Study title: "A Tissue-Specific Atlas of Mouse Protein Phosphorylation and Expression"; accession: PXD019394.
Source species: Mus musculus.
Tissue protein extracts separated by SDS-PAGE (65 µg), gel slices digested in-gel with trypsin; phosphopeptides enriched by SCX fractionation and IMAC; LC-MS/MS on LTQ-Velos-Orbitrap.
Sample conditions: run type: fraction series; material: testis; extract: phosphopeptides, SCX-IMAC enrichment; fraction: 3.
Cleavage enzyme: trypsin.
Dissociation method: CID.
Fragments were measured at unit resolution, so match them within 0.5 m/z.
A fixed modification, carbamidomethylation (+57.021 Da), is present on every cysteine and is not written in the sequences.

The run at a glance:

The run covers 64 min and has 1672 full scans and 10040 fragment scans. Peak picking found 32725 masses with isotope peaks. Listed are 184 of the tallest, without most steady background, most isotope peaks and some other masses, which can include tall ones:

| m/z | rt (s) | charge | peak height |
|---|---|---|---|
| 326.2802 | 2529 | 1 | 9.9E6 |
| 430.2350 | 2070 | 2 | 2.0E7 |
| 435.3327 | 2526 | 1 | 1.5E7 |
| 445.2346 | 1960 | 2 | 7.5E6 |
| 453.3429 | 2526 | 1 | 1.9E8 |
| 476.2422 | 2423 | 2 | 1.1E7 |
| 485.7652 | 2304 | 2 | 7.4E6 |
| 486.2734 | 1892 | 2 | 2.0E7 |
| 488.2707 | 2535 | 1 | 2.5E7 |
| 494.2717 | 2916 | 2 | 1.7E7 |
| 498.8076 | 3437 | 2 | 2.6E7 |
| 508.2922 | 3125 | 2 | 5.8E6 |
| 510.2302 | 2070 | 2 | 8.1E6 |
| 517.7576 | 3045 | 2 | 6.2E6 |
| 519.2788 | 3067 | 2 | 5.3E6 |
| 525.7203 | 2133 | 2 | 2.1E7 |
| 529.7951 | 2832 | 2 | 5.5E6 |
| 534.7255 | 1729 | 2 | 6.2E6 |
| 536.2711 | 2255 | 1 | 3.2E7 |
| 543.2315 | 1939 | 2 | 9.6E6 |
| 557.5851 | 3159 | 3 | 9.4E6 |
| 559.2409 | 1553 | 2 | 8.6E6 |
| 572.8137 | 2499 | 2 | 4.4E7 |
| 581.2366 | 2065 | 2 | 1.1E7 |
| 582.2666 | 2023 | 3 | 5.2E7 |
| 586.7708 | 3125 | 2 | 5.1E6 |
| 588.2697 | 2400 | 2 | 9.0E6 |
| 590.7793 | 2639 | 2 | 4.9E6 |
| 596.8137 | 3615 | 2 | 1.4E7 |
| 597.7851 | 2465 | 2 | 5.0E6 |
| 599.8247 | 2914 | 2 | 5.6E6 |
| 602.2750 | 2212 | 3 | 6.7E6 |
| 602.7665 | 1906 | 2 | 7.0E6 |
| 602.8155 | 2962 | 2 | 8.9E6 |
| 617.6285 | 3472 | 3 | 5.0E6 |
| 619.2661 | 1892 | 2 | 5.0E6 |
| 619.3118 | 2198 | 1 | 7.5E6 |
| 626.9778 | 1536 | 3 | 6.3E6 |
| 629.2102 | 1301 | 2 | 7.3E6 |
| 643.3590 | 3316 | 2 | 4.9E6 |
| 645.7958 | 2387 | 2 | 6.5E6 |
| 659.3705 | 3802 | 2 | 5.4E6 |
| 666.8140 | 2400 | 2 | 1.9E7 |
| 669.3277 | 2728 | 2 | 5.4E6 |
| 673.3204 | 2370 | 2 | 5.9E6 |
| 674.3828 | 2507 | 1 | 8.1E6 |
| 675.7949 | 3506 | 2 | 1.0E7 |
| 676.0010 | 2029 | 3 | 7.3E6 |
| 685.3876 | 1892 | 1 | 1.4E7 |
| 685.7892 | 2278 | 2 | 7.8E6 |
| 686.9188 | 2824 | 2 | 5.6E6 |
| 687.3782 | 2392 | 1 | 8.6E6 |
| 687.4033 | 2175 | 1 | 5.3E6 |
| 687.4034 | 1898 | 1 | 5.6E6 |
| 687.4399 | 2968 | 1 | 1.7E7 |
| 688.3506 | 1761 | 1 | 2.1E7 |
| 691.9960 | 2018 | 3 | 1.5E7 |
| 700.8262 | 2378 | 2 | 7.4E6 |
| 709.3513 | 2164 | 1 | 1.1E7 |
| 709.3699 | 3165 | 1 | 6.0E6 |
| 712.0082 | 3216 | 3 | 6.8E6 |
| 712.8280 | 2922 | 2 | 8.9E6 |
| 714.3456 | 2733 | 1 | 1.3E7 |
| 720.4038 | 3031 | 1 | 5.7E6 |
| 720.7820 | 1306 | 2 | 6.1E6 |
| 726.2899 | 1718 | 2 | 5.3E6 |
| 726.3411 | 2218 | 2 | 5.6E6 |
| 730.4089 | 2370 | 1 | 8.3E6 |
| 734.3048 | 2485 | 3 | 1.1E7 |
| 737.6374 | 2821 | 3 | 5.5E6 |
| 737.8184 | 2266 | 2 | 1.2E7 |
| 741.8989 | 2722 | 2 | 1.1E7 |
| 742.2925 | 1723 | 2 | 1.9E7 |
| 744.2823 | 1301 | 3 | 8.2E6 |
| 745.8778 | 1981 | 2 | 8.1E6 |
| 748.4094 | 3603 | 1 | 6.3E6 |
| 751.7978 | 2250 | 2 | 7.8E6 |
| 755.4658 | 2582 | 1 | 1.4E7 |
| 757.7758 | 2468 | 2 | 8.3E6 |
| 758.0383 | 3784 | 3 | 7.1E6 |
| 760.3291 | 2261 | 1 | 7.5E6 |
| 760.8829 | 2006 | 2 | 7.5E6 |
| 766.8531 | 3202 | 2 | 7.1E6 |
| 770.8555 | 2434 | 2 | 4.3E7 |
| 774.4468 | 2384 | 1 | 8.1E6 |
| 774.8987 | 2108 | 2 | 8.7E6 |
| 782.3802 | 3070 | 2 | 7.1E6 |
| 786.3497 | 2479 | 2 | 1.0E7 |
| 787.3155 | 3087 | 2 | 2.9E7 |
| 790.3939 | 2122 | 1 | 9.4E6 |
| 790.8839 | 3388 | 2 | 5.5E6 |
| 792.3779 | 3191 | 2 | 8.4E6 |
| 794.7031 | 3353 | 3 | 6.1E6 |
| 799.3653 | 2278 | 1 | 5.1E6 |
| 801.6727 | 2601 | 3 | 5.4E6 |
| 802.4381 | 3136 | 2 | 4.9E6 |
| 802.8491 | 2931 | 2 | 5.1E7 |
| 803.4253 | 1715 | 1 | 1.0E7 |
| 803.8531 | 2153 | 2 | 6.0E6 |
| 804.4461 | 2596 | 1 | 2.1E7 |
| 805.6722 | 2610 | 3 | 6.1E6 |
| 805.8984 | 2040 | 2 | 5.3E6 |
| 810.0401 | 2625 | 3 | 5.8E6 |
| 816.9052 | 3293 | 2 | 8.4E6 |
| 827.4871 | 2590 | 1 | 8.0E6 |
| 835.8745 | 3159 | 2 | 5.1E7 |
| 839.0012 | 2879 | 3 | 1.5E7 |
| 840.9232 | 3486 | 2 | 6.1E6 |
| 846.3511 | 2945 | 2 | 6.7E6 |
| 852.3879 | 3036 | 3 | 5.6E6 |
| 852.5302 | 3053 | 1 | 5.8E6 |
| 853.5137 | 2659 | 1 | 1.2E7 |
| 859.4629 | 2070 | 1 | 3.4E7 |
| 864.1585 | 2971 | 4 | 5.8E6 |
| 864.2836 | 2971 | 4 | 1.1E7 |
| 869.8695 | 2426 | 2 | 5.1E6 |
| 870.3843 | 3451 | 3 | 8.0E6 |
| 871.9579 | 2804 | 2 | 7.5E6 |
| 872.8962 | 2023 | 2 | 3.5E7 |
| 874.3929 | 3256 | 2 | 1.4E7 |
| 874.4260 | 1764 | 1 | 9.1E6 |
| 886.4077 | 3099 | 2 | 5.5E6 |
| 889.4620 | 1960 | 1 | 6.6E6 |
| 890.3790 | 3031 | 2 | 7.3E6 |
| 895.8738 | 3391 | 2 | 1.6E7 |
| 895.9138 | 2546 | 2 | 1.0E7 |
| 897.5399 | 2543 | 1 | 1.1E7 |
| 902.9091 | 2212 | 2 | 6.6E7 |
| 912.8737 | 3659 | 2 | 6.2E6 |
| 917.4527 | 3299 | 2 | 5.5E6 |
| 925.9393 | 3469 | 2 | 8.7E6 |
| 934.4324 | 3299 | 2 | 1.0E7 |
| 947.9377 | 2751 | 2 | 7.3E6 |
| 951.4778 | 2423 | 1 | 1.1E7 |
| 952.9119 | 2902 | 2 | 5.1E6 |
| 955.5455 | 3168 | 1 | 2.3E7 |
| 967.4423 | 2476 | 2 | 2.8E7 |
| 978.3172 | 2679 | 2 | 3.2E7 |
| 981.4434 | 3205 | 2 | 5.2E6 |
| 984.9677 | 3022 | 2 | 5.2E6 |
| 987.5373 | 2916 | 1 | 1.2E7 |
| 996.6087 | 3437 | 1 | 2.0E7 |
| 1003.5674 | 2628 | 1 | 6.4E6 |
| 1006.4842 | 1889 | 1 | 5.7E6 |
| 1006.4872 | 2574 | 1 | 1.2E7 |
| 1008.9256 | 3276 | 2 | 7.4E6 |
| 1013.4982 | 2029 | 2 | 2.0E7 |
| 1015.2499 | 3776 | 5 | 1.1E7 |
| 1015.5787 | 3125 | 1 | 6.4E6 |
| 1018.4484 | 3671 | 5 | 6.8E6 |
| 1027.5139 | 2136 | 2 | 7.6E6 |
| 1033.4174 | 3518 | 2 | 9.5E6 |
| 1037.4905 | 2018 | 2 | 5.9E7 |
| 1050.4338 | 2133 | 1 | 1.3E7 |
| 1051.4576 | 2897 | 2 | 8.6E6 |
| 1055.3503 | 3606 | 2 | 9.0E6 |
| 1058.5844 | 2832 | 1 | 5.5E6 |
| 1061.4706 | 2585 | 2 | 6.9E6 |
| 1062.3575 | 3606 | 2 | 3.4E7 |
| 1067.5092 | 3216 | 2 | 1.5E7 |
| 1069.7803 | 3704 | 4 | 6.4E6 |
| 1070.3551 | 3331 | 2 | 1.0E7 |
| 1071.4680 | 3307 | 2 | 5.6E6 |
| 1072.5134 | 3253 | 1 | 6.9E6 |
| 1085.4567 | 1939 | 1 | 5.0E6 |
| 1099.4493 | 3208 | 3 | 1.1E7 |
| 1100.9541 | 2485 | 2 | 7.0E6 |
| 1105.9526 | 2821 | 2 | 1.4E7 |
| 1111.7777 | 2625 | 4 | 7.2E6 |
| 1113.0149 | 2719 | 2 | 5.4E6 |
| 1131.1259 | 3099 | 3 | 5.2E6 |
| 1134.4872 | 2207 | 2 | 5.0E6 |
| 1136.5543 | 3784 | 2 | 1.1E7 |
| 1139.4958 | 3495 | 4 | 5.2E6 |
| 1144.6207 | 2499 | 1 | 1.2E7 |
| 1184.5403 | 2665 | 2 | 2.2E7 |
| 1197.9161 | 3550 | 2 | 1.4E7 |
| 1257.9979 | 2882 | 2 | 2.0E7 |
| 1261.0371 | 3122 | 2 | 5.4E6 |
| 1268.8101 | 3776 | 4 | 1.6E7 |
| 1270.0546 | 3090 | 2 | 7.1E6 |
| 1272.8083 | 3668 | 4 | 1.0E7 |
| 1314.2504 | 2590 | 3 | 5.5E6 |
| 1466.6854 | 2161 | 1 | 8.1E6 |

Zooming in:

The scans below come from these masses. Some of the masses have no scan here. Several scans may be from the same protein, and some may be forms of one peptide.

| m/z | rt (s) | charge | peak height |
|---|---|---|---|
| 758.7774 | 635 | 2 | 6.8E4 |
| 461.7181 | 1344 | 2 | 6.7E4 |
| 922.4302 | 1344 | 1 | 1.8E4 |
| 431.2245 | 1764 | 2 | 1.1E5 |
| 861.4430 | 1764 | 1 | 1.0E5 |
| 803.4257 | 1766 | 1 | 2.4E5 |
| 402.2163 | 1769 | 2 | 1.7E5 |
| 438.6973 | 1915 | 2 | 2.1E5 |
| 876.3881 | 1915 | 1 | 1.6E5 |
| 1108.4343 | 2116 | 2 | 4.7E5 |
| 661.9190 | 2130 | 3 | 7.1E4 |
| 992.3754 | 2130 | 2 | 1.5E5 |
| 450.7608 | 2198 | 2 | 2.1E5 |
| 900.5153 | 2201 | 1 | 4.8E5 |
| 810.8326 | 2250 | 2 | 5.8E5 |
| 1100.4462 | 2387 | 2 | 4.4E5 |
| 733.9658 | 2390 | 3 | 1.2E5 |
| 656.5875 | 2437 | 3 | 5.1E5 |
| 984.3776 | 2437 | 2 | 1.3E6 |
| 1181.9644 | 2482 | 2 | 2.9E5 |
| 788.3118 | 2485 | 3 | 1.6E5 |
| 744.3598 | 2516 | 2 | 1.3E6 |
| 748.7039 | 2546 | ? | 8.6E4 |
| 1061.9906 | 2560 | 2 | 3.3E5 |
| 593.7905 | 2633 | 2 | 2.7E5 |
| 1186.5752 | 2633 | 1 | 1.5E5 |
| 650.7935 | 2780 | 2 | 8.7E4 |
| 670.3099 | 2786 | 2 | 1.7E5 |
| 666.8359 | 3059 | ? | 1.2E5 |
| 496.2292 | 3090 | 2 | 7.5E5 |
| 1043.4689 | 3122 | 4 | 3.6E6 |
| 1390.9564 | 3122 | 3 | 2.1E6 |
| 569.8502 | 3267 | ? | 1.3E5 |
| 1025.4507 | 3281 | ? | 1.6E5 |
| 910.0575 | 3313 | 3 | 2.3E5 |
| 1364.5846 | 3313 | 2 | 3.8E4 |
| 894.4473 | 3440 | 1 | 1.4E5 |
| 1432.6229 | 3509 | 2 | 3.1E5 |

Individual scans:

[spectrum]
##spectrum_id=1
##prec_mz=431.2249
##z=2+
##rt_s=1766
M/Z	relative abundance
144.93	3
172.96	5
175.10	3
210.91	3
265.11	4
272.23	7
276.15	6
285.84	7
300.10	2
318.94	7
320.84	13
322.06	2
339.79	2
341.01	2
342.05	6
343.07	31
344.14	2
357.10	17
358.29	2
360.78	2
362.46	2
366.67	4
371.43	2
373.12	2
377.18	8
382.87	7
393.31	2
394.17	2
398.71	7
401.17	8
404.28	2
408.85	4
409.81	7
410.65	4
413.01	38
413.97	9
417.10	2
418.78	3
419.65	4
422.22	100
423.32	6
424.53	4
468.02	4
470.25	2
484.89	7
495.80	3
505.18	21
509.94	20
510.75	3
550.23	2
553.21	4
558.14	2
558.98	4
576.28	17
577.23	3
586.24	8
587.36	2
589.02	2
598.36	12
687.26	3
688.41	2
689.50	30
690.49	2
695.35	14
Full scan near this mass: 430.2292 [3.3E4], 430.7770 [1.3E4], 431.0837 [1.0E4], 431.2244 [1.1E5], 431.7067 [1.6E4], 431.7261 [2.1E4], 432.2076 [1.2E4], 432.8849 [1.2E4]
Proposed peptides:
1) [Carbamyl]-ELAQTTR, 90%
Source protein: T-complex protein 1 subunit theta (Cct8, P42932)
Ion assignments:
p-H2O++	422.22
y6	689.50
y4	505.18
y5	576.28
b3	357.10
y3	377.18
b5	586.24
y2	276.15
b1	172.96
b6	687.26
y5 M+1	577.23
y1	175.10
a1	144.93
y6 M+1	690.49
b6 M+1	688.41
b3 M+1	358.29
b5 M+1	587.36

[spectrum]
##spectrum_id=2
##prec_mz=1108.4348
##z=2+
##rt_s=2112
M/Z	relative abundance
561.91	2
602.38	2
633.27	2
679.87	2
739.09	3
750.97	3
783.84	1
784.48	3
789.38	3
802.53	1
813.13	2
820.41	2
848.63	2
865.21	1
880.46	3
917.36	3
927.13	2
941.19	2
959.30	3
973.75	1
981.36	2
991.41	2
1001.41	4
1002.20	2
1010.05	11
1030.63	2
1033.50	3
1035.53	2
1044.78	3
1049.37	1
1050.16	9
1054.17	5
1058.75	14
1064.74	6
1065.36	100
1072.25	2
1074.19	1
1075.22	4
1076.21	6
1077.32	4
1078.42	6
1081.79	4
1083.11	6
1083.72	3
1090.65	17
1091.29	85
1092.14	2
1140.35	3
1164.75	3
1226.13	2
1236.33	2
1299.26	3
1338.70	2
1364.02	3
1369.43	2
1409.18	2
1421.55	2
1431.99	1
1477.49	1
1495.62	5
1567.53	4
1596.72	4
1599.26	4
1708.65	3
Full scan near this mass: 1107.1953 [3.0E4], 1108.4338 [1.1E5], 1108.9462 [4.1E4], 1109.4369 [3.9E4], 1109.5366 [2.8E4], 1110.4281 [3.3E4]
Proposed peptides:
1) SCSGEVTM[Oxidation]LCSAGAGDKPEED, 75%
Source protein: PWWP domain-containing DNA repair factor 3A (Pwwp3a, Q6DID5), if the peptide is right
Ion assignments:
y20++	1065.36
y14	1495.62
y15	1596.72
y11	1075.22
y9	917.36
b12	1299.26
y7	789.38
b9	981.36

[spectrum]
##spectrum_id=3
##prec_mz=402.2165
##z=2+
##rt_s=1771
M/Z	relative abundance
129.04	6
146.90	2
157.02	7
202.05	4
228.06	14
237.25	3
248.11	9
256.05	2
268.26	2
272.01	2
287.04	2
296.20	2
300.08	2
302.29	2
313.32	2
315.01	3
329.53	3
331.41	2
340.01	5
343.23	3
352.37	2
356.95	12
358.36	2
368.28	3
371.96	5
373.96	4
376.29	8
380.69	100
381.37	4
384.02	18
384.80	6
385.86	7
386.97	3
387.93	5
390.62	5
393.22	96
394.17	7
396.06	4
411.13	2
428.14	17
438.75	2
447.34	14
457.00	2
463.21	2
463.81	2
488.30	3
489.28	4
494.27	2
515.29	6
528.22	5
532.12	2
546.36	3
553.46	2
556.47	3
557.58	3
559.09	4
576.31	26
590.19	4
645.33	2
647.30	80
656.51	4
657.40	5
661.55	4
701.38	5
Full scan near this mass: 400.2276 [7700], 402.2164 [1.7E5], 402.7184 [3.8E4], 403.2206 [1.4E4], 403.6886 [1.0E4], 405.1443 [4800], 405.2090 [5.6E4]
Proposed peptides:
1) [Carbamyl]-LAEAQTK, 85%
Source protein: Diablo IAP-binding mitochondrial protein (Diablo, Q9JIQ3) (or a close relative)
Ion assignments:
p-H2O++	393.22
y6	647.30
y5	576.31
b4	428.14
y4	447.34
b2	228.06
b3	356.95
y2	248.11
y3	376.29
b1	157.02
b6	657.40

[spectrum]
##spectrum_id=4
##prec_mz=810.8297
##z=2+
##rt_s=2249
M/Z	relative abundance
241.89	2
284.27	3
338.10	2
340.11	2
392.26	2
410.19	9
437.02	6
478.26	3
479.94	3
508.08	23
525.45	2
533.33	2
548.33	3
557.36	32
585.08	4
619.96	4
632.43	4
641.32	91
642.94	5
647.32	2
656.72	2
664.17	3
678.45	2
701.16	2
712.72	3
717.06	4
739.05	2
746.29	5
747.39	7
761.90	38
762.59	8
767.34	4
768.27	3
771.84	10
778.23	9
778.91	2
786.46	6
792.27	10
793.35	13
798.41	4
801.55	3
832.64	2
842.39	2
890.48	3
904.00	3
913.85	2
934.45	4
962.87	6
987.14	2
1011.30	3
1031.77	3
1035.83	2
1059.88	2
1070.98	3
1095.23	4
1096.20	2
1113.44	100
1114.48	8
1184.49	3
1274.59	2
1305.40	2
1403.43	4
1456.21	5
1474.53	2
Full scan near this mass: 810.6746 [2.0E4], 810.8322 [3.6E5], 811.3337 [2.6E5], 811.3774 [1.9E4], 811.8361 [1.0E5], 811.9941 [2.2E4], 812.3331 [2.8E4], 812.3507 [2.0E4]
Proposed peptides:
1) S[Phospho]GDPAPPDSPSWEAK, 99%
Source protein: Splicing factor, arginine/serine-rich 19 (Scaf1, Q5U4C3)
Ion assignments:
y10	1113.44
y12++	641.32
p-H3PO4++	761.90
y10++	557.36
b5	508.08
b5-H3PO4	410.19
y10 M+1	1114.48
y7-H2O	786.46
b4	437.02
b13	1403.43
a5	479.94
y11	1184.49
y4	533.33
b14	1474.53
b12	1274.59
b3-H3PO4	241.89
b3	340.11
b13-H3PO4	1305.40

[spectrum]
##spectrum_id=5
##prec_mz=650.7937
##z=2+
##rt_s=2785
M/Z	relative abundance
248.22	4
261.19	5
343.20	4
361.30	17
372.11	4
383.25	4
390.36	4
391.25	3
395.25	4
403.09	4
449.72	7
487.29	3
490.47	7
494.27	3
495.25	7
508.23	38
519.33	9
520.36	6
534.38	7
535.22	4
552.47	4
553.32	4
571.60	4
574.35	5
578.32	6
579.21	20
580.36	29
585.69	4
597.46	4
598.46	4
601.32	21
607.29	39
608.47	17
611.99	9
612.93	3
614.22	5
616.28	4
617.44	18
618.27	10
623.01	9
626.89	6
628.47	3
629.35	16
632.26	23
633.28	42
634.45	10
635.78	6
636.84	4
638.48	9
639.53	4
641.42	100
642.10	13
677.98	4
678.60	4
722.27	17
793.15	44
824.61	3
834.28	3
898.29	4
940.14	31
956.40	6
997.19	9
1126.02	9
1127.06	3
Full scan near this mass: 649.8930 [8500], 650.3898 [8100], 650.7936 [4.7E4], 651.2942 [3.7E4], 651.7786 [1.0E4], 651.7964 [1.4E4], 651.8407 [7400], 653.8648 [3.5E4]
Proposed peptides:
1) [Carbamyl]-TAEYDVAFGER, 85%
Source protein: Collagen alpha-1(VI) chain (Col6a1, Q04857)
Ion assignments:
p-H2O++	641.42
y7 or b7	793.15
y4 or b4	508.23
b8	940.14
y5	579.21
b6	722.27
y3	361.30
b5	623.01
b9	997.19
y8	956.40

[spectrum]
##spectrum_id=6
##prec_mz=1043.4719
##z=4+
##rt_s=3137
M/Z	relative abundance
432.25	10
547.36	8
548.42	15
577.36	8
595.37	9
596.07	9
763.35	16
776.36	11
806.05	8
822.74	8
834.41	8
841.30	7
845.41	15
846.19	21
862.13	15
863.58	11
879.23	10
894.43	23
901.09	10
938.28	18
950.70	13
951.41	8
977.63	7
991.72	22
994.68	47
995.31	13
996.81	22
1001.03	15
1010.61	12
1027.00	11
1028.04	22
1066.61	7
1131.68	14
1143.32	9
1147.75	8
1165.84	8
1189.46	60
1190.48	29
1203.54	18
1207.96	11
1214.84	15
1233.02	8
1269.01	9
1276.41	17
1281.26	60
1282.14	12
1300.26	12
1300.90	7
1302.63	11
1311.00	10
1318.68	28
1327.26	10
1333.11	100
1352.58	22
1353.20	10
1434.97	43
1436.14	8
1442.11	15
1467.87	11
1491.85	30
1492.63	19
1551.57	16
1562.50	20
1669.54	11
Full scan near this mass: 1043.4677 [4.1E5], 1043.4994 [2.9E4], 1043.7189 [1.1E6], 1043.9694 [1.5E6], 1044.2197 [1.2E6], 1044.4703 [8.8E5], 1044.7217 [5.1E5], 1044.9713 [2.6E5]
Proposed peptides:
1) VAPPPPALT[Phospho]PDSQTVDSSCKT[Phospho]PEVSFLPEEASEDTGVR, 30%
2) VAPPPPALT[Phospho]PDSQTVDSSCKTPEVS[Phospho]FLPEEASEDTGVR, 25%
3) VAPPPPALT[Phospho]PDSQTVDS[Phospho]SCKTPEVSFLPEEASEDTGVR, 10%
4) VAPPPPALT[Phospho]PDSQTVDSS[Phospho]CKTPEVSFLPEEASEDTGVR, 10%
Same sequence; the site is what is uncertain.
Source protein: Splicing factor, arginine/serine-rich 19 (Scaf1, Q5U4C3), if the peptide is right
Ion assignments under the best match:
y11	1189.46
b26++	1434.97
b27++	1491.85
y11 M+1	1190.48
y7	763.35
b15	1551.57
b19++	1001.03
y12	1302.63
b30++	1669.54
y23++ or y24-H3PO4++	1311.00
y4	432.25
y11++	595.37
b24-H3PO4++ or b23++	1269.01
y8	834.41
y5	547.36
y20++	1165.84
y23-H3PO4+++	841.30

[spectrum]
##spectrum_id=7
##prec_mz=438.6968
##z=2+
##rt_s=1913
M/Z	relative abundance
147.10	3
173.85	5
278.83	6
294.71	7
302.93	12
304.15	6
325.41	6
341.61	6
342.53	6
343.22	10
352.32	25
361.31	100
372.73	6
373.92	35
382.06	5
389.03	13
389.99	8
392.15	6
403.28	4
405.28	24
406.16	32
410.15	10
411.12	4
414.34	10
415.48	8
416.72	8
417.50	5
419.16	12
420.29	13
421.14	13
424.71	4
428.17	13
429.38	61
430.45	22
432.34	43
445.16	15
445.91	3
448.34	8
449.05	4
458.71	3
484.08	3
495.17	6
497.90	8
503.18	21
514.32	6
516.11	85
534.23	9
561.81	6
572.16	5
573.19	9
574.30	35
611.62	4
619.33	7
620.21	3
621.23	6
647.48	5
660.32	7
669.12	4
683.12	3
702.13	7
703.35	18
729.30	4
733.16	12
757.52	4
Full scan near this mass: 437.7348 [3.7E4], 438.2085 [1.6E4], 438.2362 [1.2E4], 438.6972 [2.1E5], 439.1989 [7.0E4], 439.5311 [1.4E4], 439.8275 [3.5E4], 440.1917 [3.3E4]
Proposed peptides:
1) [Acetyl]-MEAAAGER, 99%
Source protein: Cytosolic Fe-S cluster assembly factor NUBP2 (Nubp2, Q9R061)
Ion assignments:
y3	361.31
b5	516.11
p-H2O++	429.38
y4	432.34
b3	373.92
y6	574.30
y7++	352.32
y5	503.18
y7	703.35
b4	445.16
b2	302.93
y3-H2O or y7-H2O++	343.22
b6	573.19
b7	702.13

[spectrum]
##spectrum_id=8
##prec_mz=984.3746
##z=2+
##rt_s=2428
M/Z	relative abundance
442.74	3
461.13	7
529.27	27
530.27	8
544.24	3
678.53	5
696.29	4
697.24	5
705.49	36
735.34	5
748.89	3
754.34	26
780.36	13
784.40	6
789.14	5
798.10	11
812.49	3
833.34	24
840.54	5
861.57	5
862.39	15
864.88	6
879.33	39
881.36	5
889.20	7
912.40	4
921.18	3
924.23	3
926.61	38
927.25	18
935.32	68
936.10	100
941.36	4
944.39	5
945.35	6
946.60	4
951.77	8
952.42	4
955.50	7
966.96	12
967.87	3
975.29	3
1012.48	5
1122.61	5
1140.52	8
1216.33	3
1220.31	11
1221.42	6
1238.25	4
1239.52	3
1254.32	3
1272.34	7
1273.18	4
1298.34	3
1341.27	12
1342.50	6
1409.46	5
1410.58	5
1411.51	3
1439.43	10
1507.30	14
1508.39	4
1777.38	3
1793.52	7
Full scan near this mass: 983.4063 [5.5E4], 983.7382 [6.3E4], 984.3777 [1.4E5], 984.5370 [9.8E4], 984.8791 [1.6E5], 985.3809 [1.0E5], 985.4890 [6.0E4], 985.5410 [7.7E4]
Proposed peptides:
1) [Acetyl]-MEASPGDEFEHS[Phospho]PQER, 99%
Source protein: Zinc finger protein 48 (Znf48, Q3US17)
Ion assignments:
p-H3PO4++	935.32
y12-H3PO4++ or y11++	705.49
y4	529.27
y12++	754.34
y6	833.34
y12	1507.30
b12-H3PO4	1341.27
y13++	798.10
y9-H2O	1220.31
b12	1439.43
y9-H3PO4	1140.52
b11	1272.34
b15	1793.52
b4	461.13
y7-NH3	945.35
y11	1410.58
y12-H3PO4	1409.46
y6-H3PO4	735.34
y7-H2O	944.39
y5	696.29
y12 M+1	1508.39
b11 M+1	1273.18
b11-H2O	1254.32
y13-H3PO4++	748.89
p-H2O++	975.29

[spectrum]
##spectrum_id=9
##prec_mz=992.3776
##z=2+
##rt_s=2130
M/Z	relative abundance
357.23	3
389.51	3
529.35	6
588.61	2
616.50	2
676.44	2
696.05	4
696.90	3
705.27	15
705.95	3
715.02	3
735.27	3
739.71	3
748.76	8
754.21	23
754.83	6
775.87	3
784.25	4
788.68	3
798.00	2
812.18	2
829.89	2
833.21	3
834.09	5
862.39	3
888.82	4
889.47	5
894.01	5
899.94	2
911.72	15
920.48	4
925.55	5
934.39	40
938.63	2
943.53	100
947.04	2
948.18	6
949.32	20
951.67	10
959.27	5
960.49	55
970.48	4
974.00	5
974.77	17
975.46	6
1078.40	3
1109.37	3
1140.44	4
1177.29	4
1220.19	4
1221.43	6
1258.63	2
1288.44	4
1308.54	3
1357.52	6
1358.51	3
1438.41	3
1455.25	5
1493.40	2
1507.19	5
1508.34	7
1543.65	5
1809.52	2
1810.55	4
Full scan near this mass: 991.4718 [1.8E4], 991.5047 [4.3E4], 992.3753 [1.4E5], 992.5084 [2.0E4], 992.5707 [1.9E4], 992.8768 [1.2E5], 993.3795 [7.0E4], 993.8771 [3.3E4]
Relative to scan 8, the neutral mass is about 16.01 Da heavier. Recurring here: scan 8's y5, y6 and y12++. Shifted by that mass: that scan's b11 to 1288.44, b12 to 1455.25, b15 to 1809.52.
Proposed peptides:
1) [Acetyl]-M[Oxidation]EASPGDEFEHS[Phospho]PQER, 99%
Source protein: Zinc finger protein 48 (Znf48, Q3US17)
Ion assignments:
p-H3PO4++	943.53
y12++	754.21
y12-H3PO4++	705.27
y13-H3PO4++	748.76
y9-NH3	1221.43
b12-H3PO4	1357.52
b12	1455.25
y9-H3PO4	1140.44
b11	1288.44
y9-H2O	1220.19
y5	696.05
y14-H3PO4++	784.25
y6	833.21
y8	1109.37
b12-H3PO4 M+1	1358.51
y6-H3PO4	735.27
b15	1809.52

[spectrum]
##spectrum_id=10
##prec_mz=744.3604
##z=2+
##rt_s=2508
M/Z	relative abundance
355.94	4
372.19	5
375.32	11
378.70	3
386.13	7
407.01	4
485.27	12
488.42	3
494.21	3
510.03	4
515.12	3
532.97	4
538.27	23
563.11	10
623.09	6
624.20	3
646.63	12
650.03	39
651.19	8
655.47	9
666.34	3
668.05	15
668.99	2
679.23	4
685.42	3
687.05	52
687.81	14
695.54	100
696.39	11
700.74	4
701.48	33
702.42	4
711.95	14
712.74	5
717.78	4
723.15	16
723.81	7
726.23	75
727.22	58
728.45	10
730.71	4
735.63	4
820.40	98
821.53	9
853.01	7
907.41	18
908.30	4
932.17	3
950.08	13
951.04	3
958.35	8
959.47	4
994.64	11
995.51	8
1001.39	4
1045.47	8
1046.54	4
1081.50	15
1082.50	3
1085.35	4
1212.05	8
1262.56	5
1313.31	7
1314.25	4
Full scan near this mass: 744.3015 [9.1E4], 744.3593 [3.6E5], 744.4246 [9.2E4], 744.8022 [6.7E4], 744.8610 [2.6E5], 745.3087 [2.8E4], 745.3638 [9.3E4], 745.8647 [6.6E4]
Proposed peptides:
1) [Carbamyl]-SLYSSSPGGAYVTR, 85%
Source protein: Vimentin (Vim, P20152)
Ion assignments:
y8	820.40
y4	538.27
y9	907.41
y7	723.15
y11	1081.50
b6	668.05
y10	994.64
y3	375.32
b5-H2O	563.11
y8 M+1	821.53
y10 M+1	995.51
y9 M+1	908.30
b3	407.01
y11 M+1	1082.50
b4	494.21
y6	666.34
b6 M+1	668.99

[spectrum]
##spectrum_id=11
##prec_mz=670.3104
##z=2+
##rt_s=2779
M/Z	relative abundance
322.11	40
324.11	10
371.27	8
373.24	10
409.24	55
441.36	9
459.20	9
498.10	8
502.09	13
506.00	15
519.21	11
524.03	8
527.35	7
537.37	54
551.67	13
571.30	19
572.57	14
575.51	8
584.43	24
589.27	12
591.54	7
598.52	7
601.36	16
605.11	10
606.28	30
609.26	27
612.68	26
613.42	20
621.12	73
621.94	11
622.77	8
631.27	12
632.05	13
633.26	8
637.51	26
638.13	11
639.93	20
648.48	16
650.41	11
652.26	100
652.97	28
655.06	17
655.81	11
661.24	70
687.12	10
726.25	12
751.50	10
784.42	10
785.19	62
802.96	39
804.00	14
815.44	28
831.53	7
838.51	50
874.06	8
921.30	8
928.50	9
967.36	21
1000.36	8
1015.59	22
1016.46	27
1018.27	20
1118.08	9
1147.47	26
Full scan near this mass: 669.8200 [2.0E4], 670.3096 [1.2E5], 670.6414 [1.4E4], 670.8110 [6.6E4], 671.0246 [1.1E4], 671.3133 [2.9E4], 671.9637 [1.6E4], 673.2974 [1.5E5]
Proposed peptides:
1) [Carbamyl]-EEAESTLQSFR, 90%
Source protein: Vimentin (Vim, P20152)
Ion assignments:
p-H2O++	661.24
b7-H2O	785.19
y3	409.24
y4	537.37
y7	838.51
y2	322.11
b10-H2O	1147.47
y10++	584.43
y8	967.36
b9	1018.27
b4	502.09
b5	589.27
y4-H2O	519.21
y5	650.41
b3	373.24
y6	751.50
b9-H2O	1000.36

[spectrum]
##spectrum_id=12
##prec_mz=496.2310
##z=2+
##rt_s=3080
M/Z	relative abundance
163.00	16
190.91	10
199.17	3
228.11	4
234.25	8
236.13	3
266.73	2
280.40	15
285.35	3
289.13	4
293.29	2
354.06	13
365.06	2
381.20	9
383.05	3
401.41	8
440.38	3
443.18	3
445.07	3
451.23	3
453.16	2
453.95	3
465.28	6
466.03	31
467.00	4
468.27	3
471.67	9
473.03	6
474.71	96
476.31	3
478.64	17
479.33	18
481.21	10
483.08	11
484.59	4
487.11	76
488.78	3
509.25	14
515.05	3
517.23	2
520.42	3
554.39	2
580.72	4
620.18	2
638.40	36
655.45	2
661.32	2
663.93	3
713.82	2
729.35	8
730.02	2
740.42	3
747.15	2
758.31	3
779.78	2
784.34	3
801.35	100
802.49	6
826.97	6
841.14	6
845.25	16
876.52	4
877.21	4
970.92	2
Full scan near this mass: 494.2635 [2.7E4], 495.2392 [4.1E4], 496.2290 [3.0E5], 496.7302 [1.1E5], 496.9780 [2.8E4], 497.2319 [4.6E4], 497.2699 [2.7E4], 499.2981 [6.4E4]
Proposed peptides:
1) [Carbamyl]-FYEQFSK, 80%
Source protein: Heat shock protein HSP 90-alpha (Hsp90aa1, P07901), if the peptide is right
Ion assignments:
y6	801.35
p-H2O++	487.11
y5	638.40
b6	845.25
a1	163.00
y4	509.25
b2	354.06
b3	483.08
b1	190.91
y3	381.20
y2	234.25
y6 M+1	802.49
b3-H2O	465.28
b5-H2O	740.42
b5	758.31
y6-NH3	784.34

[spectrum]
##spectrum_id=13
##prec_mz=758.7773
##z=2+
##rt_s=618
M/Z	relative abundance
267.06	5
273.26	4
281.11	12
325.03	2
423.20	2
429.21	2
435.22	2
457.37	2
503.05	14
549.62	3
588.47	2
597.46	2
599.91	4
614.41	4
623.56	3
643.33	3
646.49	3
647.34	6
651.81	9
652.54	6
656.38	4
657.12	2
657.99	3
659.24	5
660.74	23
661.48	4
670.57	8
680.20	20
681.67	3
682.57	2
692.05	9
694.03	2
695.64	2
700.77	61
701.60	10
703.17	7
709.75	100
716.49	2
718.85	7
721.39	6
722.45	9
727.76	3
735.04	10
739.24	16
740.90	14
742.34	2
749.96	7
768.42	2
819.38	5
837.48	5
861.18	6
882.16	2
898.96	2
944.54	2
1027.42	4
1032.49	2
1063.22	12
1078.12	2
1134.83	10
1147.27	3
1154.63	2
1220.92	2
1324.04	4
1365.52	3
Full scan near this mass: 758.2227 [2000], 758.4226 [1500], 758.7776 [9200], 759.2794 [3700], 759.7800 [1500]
Proposed peptides:
1) S[Phospho]KSATTT[Phospho]PSGS[Phospho]PR, 50%
2) SKS[Phospho]ATTT[Phospho]PSGS[Phospho]PR, 25%
3) S[Phospho]KSATTT[Phospho]PS[Phospho]GSPR, 5%
4) S[Phospho]KSATTTPS[Phospho]GS[Phospho]PR, 5%
Same sequence; the site is what is uncertain.
Source protein: AP2-associated protein kinase 1 (Aak1, Q3UHJ0)
Ion assignments under the best match:
p-H3PO4++	709.75
y6	680.20
b7-H3PO4	739.24
y9	1063.22
y7	861.18
b7-H2O	819.38
b6	656.38
b11-H3PO4	1147.27
b5-H3PO4	457.37

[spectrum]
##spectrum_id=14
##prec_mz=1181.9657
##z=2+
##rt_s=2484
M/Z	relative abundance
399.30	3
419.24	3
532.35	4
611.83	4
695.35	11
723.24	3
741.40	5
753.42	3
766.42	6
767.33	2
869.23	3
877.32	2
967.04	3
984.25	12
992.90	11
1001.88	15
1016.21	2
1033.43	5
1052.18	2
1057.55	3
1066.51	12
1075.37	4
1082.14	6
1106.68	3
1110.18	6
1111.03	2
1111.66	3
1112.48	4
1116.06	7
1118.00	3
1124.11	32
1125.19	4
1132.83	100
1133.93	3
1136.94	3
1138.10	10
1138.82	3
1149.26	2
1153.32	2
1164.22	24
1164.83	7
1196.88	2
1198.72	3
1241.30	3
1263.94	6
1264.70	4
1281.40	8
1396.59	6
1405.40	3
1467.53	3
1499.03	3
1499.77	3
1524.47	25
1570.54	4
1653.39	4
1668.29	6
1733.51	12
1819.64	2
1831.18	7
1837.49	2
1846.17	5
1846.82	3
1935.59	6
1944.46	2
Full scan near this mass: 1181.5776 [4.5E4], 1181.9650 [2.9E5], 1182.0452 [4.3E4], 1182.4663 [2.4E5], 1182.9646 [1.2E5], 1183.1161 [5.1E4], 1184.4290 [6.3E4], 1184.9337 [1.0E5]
Proposed peptides:
1) AQEVS[Phospho]DEGADQEEEAYLRED, 99%
Source protein: Diablo IAP-binding mitochondrial protein (Diablo, Q9JIQ3)
Ion assignments:
p-H3PO4++	1132.83
y13	1524.47
b18-H3PO4++	1001.88
b10-H3PO4	984.25
b19-H3PO4++	1066.51
b16-H3PO4	1733.51
y5	695.35
y10	1281.40
b10	1082.14
y11	1396.59
b15	1668.29
y16	1935.59
y6	766.42
b7-H3PO4	741.40
y18-H3PO4++	1033.43
b15-H3PO4	1570.54
b11-H3PO4	1112.48
y3	419.24
b12-H3PO4	1241.30
y12	1467.53
b9-H3PO4	869.23
b17-H3PO4	1846.82
b9	967.04
y7-H2O	877.32
y16-H3PO4	1837.49
y6 M+1	767.33
y9	1153.32
b17	1944.46

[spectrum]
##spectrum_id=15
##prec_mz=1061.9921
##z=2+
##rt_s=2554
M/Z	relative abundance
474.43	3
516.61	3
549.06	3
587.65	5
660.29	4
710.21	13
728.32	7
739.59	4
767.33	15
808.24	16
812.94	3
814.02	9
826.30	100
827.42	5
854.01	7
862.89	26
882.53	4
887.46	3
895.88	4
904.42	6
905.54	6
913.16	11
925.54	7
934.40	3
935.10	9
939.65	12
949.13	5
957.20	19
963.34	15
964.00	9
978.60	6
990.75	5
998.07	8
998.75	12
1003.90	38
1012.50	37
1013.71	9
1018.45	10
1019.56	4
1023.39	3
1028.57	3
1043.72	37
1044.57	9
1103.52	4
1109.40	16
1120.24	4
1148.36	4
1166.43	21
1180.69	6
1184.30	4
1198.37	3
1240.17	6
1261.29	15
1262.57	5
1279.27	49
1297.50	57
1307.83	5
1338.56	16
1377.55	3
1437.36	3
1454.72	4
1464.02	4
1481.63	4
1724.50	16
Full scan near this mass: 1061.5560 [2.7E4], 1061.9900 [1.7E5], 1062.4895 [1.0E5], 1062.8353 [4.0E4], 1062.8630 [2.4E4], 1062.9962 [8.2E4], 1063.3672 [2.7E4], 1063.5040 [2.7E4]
Proposed peptides:
1) LLATPASMGDGPSVPSSSS[Phospho]PGK, 60%
2) LLATPASMGDGPSVPSSS[Phospho]SPGK, 20%
3) LLATPASMGDGPSVPSS[Phospho]SSPGK, 10%
4) LLATPASMGDGPSVPS[Phospho]SSSPGK, 5%
Same sequence; the site is what is uncertain.
Source protein: Katanin-interacting protein (Katnip, Q8C753)
Ion assignments under the best match:
y8	826.30
b14	1297.50
y10	1012.50
y18++	862.89
y12	1166.43
b10	957.20
y14	1338.56
y18	1724.50
y11	1109.40
y8-H2O	808.24
b8-H2O	767.33
y19++	913.16
y18-H3PO4++ or y17++	814.02
y9	925.54
y8-H3PO4	728.32
b13-H2O	1180.69
y20++	949.13
y12-H2O	1148.36
b16	1481.63
b13	1198.37

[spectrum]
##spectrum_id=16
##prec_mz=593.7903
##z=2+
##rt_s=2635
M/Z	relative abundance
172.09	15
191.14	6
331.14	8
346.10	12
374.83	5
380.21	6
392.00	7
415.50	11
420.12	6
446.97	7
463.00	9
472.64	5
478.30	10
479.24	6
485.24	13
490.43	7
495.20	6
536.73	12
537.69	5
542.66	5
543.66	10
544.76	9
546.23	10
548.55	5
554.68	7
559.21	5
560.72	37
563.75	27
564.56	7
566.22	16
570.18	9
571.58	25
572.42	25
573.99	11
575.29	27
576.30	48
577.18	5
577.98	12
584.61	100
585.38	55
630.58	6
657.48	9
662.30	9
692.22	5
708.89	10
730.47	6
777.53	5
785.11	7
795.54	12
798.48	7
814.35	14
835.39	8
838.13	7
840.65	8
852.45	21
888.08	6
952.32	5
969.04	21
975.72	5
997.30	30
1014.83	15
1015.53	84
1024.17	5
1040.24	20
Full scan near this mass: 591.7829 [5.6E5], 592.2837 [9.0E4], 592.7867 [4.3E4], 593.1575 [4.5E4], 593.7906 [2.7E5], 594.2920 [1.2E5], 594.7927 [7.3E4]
Proposed peptides:
1) [Carbamyl]-QYGSETFLAK, 85%
Source protein: T-complex protein 1 subunit theta (Cct8, P42932)
Ion assignments:
p-H2O++	584.61
y9	1015.53
y8	852.45
b9	1040.24
b1	172.09
y7	795.54
y4	478.30
y3	331.14
y8-NH3	835.39
b3	392.00
b6-NH3	692.22
b8-NH3	952.32
y7-H2O	777.53

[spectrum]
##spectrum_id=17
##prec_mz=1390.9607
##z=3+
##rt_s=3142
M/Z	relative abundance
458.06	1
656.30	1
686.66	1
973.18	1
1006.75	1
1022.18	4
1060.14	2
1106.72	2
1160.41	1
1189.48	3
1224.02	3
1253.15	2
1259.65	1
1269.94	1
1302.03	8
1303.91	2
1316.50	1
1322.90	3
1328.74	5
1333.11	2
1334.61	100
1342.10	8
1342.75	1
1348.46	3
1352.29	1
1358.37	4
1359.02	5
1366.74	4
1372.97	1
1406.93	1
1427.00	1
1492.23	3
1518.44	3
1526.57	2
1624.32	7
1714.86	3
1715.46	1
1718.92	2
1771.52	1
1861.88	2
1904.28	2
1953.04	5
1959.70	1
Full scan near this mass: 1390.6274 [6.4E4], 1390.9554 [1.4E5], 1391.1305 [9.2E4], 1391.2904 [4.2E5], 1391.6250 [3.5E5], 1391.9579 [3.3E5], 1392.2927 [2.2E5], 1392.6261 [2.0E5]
Proposed peptides:
1) VAPPPPALT[Phospho]PDSQTVDSSCKT[Phospho]PEVSFLPEEASEDTGVR, 35%
2) VAPPPPALT[Phospho]PDSQTVDSS[Phospho]CKTPEVSFLPEEASEDTGVR, 10%
3) VAPPPPALT[Phospho]PDSQTVDSSCKTPEVS[Phospho]FLPEEASEDTGVR, 10%
4) VAPPPPALT[Phospho]PDSQTVDSSCKTPEVSFLPEEAS[Phospho]EDTGVR, 5%
Same sequence; the site is what is uncertain.
Source protein: Splicing factor, arginine/serine-rich 19 (Scaf1, Q5U4C3), if the peptide is right
Ion assignments under the best match:
y36+++ or b13-NH3	1334.61
y29++	1624.32
y18++	1022.18
y11	1189.48
y27++	1518.44
y30++	1714.86
b21-H3PO4++	1106.72
y34++	1904.28
y22++	1253.15

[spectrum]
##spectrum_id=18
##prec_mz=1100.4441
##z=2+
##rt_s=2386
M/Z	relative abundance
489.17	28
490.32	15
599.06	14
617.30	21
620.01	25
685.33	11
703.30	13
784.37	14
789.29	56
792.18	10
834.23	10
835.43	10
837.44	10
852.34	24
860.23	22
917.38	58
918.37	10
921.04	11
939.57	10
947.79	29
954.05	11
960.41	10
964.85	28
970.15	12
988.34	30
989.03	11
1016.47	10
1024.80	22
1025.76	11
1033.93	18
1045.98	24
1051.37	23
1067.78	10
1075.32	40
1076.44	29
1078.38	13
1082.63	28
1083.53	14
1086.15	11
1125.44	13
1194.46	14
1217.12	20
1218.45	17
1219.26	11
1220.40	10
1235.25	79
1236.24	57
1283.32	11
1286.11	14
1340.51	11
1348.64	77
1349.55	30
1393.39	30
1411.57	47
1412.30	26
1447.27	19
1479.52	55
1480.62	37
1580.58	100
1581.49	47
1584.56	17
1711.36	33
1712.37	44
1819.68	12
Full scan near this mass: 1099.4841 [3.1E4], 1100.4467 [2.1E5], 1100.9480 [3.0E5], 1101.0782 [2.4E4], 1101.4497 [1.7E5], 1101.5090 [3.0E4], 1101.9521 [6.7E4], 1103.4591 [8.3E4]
Proposed peptides:
1) SCSGEVTMLCSAGAGDKPEED, 99%
Source protein: PWWP domain-containing DNA repair factor 3A (Pwwp3a, Q6DID5)
Ion assignments:
y15	1580.58
y12	1235.25
y13	1348.64
y9	917.38
y12 M+1	1236.24
y7	789.29
y14	1479.52
b14	1411.57
y15 M+1	1581.49
y11	1075.32
y14 M+1	1480.62
y10	988.34
b14-H2O	1393.39
y13 M+1	1349.55
y11 M+1	1076.44
y4	489.17
b6	620.01
b8	852.34
y8	860.23
y5	617.30
b20++	1033.93
y12-NH3	1218.45
b11-H2O	1194.46
b7-H2O	703.30
b10	1125.44
b13	1340.51
b12	1283.32
y12-NH3 M+1	1219.26
b8-H2O	834.23
y9 M+1	918.37

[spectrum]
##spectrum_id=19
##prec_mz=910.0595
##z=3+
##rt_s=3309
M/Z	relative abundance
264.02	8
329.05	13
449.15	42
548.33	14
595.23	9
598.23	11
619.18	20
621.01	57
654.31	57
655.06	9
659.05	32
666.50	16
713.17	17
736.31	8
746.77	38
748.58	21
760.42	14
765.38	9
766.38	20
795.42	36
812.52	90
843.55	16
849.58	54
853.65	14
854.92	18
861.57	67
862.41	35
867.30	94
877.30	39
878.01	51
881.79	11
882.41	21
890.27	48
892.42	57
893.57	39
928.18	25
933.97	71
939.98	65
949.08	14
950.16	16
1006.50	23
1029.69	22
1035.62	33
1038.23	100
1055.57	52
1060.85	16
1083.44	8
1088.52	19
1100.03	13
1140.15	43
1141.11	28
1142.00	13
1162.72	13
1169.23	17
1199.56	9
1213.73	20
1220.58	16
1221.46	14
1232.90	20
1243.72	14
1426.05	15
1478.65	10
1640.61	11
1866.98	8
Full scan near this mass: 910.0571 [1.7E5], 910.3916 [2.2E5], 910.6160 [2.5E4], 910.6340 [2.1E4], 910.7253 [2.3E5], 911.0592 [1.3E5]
Proposed peptides:
1) [Gln->pyro-Glu]-QDS[Phospho]MEPVVRDPCYLINEGICNR, 99%
Source protein: Isoform 3 of TSC22 domain family protein 3 (Tsc22d3, Q9Z2S7-3) (or a close relative)
Ion assignments:
y17++	1038.23
y13++	812.52
b15++	933.97
y15++	939.98
b5	654.31
b17++	1055.57
y14++	890.27
y3	449.15
b11++	659.05
b17-H3PO4++	1006.50
y6	748.58
y5	619.18
y9	1088.52
b10 or b20++	1220.58
b13	1640.61
b15	1866.98

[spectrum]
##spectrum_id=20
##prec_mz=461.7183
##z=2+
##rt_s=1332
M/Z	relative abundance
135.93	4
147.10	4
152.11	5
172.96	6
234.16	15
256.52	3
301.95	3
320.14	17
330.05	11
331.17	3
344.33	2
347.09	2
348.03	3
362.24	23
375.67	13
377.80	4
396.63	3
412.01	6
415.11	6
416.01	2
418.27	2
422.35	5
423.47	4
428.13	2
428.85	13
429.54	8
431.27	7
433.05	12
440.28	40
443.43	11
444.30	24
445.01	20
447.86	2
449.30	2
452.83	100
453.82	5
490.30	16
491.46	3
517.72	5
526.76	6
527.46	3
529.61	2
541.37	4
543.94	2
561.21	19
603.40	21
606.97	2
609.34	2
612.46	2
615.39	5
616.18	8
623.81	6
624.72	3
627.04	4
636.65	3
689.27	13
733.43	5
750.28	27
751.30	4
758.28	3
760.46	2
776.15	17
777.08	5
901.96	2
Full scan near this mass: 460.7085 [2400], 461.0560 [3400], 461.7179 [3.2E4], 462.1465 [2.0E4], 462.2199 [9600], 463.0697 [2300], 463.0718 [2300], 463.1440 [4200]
Proposed peptides:
1) [Carbamyl]-EM[Oxidation]LQQSK, 90%
Source protein: Heat shock protein HSP 90-alpha (Hsp90aa1, P07901) (or a close relative)
Ion assignments:
p-H2O++	452.83
y6	750.28
y3	362.24
y5	603.40
b4	561.21
b2	320.14
y4	490.30
y2	234.16
b5	689.27
y6++	375.67
b3	433.05
b3-H2O	415.11
b1	172.96
y6-NH3	733.43
y6 M+1	751.30
y1	147.10
b6-H2O	758.28
y4 M+1	491.46
b3-H2O M+1	416.01

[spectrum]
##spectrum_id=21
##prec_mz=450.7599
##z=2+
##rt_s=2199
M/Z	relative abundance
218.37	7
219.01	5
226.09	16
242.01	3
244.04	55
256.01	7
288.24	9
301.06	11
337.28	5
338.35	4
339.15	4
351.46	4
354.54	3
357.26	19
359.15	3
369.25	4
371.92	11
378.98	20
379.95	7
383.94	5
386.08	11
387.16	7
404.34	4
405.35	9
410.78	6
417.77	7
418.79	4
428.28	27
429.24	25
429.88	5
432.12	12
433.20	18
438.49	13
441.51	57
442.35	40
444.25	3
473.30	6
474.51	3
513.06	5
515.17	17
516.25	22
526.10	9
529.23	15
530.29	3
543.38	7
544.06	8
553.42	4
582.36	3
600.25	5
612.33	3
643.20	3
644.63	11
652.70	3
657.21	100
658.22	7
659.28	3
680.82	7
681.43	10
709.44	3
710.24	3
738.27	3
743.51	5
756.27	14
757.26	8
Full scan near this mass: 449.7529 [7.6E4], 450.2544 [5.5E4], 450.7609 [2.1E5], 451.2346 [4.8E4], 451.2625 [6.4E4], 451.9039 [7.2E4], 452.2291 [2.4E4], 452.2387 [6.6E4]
Proposed peptides:
1) [Carbamyl]-TVGATALPK, 90%
Source protein: T-complex protein 1 subunit theta (Cct8, P42932)
Ion assignments:
y7 or b7	657.21
p-H2O++	441.51
y2 or b2	244.04
y4	428.28
y8++	378.98
y3	357.26
b2-H2O or y2-H2O	226.09
y5	529.23
y8	756.27
b4	371.92
b3	301.06
b6-H2O	526.10
y8 M+1	757.26
b6	544.06
y6	600.25
y3-H2O	339.15
y8-H2O	738.27
y5 M+1	530.29

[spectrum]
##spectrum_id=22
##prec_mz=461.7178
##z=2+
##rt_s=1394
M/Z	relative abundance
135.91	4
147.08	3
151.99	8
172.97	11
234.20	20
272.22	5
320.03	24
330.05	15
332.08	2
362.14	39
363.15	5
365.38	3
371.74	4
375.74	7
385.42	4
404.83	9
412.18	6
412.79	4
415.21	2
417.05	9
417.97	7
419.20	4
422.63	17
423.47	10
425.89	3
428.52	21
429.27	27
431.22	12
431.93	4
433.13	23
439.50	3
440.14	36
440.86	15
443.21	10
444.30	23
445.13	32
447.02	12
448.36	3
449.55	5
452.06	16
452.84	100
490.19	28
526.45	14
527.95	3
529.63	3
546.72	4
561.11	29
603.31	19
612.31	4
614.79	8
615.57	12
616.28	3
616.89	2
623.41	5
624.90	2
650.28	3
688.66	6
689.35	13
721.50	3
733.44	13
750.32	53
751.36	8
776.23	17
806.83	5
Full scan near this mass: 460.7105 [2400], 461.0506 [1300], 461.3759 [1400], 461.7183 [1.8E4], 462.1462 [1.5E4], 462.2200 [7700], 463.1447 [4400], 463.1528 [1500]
The same precursor as scan 20. Shared peaks include scan 20's b5, y1, y2, y3, y4, y5, y6 and y6++.
Proposed peptides:
1) [Carbamyl]-EM[Oxidation]LQQSK, 90%
Source protein: Heat shock protein HSP 90-alpha (Hsp90aa1, P07901) (or a close relative)
Ion assignments:
p-H2O++	452.84
y6	750.32
y3	362.14
b4	561.11
y4	490.19
b2	320.03
b3	433.13
y2	234.20
y5	603.31
b6	776.23
b5	689.35
b1	172.97
y6 M+1	751.36
y6++	375.74
y3 M+1	363.15
y1	147.08
b3-H2O	415.21

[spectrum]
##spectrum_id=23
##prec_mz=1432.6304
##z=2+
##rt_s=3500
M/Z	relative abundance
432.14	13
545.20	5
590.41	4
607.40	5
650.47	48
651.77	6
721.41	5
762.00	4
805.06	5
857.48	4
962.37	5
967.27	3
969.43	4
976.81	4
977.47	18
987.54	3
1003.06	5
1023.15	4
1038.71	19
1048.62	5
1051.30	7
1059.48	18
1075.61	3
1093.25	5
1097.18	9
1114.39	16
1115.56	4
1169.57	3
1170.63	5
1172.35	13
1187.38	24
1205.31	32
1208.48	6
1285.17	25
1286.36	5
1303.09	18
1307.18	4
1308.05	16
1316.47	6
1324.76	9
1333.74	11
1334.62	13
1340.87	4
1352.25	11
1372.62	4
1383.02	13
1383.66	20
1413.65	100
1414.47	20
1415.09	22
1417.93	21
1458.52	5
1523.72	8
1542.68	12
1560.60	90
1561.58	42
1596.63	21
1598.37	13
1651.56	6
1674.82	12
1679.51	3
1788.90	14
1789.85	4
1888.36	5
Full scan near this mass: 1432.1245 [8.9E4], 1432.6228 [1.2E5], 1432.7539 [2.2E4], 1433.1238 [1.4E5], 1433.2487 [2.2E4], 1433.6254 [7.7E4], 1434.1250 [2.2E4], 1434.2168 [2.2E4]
Proposed peptides:
1) TS[Phospho]FDQDSDVDIFPSDFTSEPPALPR as its M+1 isotope, 30%
2) T[Phospho]SFDQDSDVDIFPSDFTSEPPALPR as its M+1 isotope, 30%
3) TSFDQDS[Phospho]DVDIFPSDFTSEPPALPR as its M+1 isotope, 25%
Same sequence; the site is what is uncertain.
Source protein: DNA topoisomerase 2-beta (Top2b, Q64511)
Ion assignments under the best match:
y13	1413.65
y14	1560.60
y6	650.47
y14 M+1	1561.58
b11-H3PO4	1205.31
b11-H2O	1285.17
y13 M+1	1414.47
b11	1303.09
b9-H3PO4	977.47
y10	1114.39
y16	1788.90
p-H3PO4++	1383.02
b10-H2O	1172.35
y14-H2O	1542.68
b12-H3PO4	1352.25
y12	1316.47
b15-H3PO4	1651.56
y10 M+1	1115.56
y24-H2O++	1372.62
y16 M+1	1789.85
y9	967.27

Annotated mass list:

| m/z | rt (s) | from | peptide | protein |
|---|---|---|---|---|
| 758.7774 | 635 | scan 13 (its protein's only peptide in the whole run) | S[Phospho]KSATTT[Phospho]PSGS[Phospho]PR (site uncertain) | Aak1 (rests on one peptide) |
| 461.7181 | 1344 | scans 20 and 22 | [Carbamyl]-EM[Oxidation]LQQSK | Hsp90aa1 (or a close relative) |
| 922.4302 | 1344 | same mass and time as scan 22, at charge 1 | [Carbamyl]-EM[Oxidation]LQQSK | Hsp90aa1 (or a close relative) |
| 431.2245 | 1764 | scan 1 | [Carbamyl]-ELAQTTR | Cct8 |
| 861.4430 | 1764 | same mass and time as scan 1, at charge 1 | [Carbamyl]-ELAQTTR | Cct8 |
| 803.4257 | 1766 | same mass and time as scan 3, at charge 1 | [Carbamyl]-LAEAQTK | Diablo (or a close relative) |
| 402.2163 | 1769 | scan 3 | [Carbamyl]-LAEAQTK | Diablo (or a close relative) |
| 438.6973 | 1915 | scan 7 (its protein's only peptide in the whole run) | [Acetyl]-MEAAAGER | Nubp2 (rests on one peptide) |
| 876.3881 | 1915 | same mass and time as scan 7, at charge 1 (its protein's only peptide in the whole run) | [Acetyl]-MEAAAGER | Nubp2 (rests on one peptide) |
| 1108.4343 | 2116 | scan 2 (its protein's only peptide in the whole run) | SCSGEVTM[Oxidation]LCSAGAGDKPEED (uncertain) | Pwwp3a, if the peptide is right (rests on one peptide) |
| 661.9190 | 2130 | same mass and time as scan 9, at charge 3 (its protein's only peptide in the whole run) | [Acetyl]-M[Oxidation]EASPGDEFEHS[Phospho]PQER | Znf48 (rests on one peptide) |
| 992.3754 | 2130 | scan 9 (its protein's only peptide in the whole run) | [Acetyl]-M[Oxidation]EASPGDEFEHS[Phospho]PQER | Znf48 (rests on one peptide) |
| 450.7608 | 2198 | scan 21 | [Carbamyl]-TVGATALPK | Cct8 |
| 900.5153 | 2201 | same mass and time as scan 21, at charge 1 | [Carbamyl]-TVGATALPK | Cct8 |
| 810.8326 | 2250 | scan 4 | S[Phospho]GDPAPPDSPSWEAK | Scaf1 |
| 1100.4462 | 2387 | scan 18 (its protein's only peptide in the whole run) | SCSGEVTMLCSAGAGDKPEED | Pwwp3a (rests on one peptide) |
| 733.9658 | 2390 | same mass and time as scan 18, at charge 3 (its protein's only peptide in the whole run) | SCSGEVTMLCSAGAGDKPEED | Pwwp3a (rests on one peptide) |
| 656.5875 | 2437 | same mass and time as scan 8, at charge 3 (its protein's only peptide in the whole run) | [Acetyl]-MEASPGDEFEHS[Phospho]PQER | Znf48 (rests on one peptide) |
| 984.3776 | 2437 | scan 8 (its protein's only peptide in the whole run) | [Acetyl]-MEASPGDEFEHS[Phospho]PQER | Znf48 (rests on one peptide) |
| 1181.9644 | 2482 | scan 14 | AQEVS[Phospho]DEGADQEEEAYLRED | Diablo |
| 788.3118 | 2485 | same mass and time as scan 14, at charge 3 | AQEVS[Phospho]DEGADQEEEAYLRED | Diablo |
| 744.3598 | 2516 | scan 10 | [Carbamyl]-SLYSSSPGGAYVTR | Vim |
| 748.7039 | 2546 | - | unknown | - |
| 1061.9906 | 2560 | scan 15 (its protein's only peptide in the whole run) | LLATPASMGDGPSVPSSSS[Phospho]PGK (site uncertain) | Katnip (rests on one peptide) |
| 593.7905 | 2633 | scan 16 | [Carbamyl]-QYGSETFLAK | Cct8 |
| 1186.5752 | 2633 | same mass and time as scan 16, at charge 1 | [Carbamyl]-QYGSETFLAK | Cct8 |
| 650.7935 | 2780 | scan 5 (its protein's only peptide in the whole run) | [Carbamyl]-TAEYDVAFGER | Col6a1 (rests on one peptide) |
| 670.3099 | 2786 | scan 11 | [Carbamyl]-EEAESTLQSFR | Vim |
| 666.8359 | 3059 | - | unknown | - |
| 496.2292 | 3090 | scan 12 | [Carbamyl]-FYEQFSK (uncertain) | Hsp90aa1, if the peptide is right |
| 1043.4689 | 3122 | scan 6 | VAPPPPALT[Phospho]PDSQTVDSSCKT[Phospho]PEVSFLPEEASEDTGVR (only a guess) | Scaf1, if the peptide is right |
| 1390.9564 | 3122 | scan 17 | VAPPPPALT[Phospho]PDSQTVDSSCKT[Phospho]PEVSFLPEEASEDTGVR (only a guess) | Scaf1, if the peptide is right |
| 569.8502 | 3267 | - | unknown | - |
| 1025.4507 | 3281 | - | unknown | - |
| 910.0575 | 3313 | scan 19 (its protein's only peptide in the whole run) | [Gln->pyro-Glu]-QDS[Phospho]MEPVVRDPCYLINEGICNR | Tsc22d3 (or a close relative) (rests on one peptide) |
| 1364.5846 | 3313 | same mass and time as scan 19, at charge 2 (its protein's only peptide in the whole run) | [Gln->pyro-Glu]-QDS[Phospho]MEPVVRDPCYLINEGICNR | Tsc22d3 (or a close relative) (rests on one peptide) |
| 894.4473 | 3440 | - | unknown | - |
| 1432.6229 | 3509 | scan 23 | TS[Phospho]FDQDSDVDIFPSDFTSEPPALPR as its M+1 isotope (site uncertain) | Top2b |

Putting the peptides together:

- Scans 1, 16 and 21: 3 peptides of T-complex protein 1 subunit theta (Cct8, P42932). These scans cover residues 38-44, 172-181 and 327-335 of its 548 residues.
- Scans 3 and 14: 2 peptides of Diablo IAP-binding mitochondrial protein (Diablo, Q9JIQ3). These scans cover residues 206-212 and 218-237 of its 237 residues. 1 of the peptides could also come from a close relative.
- Scans 10 and 11: 2 peptides of Vimentin (Vim, P20152). These scans cover residues 51-64 and 197-207 of its 466 residues.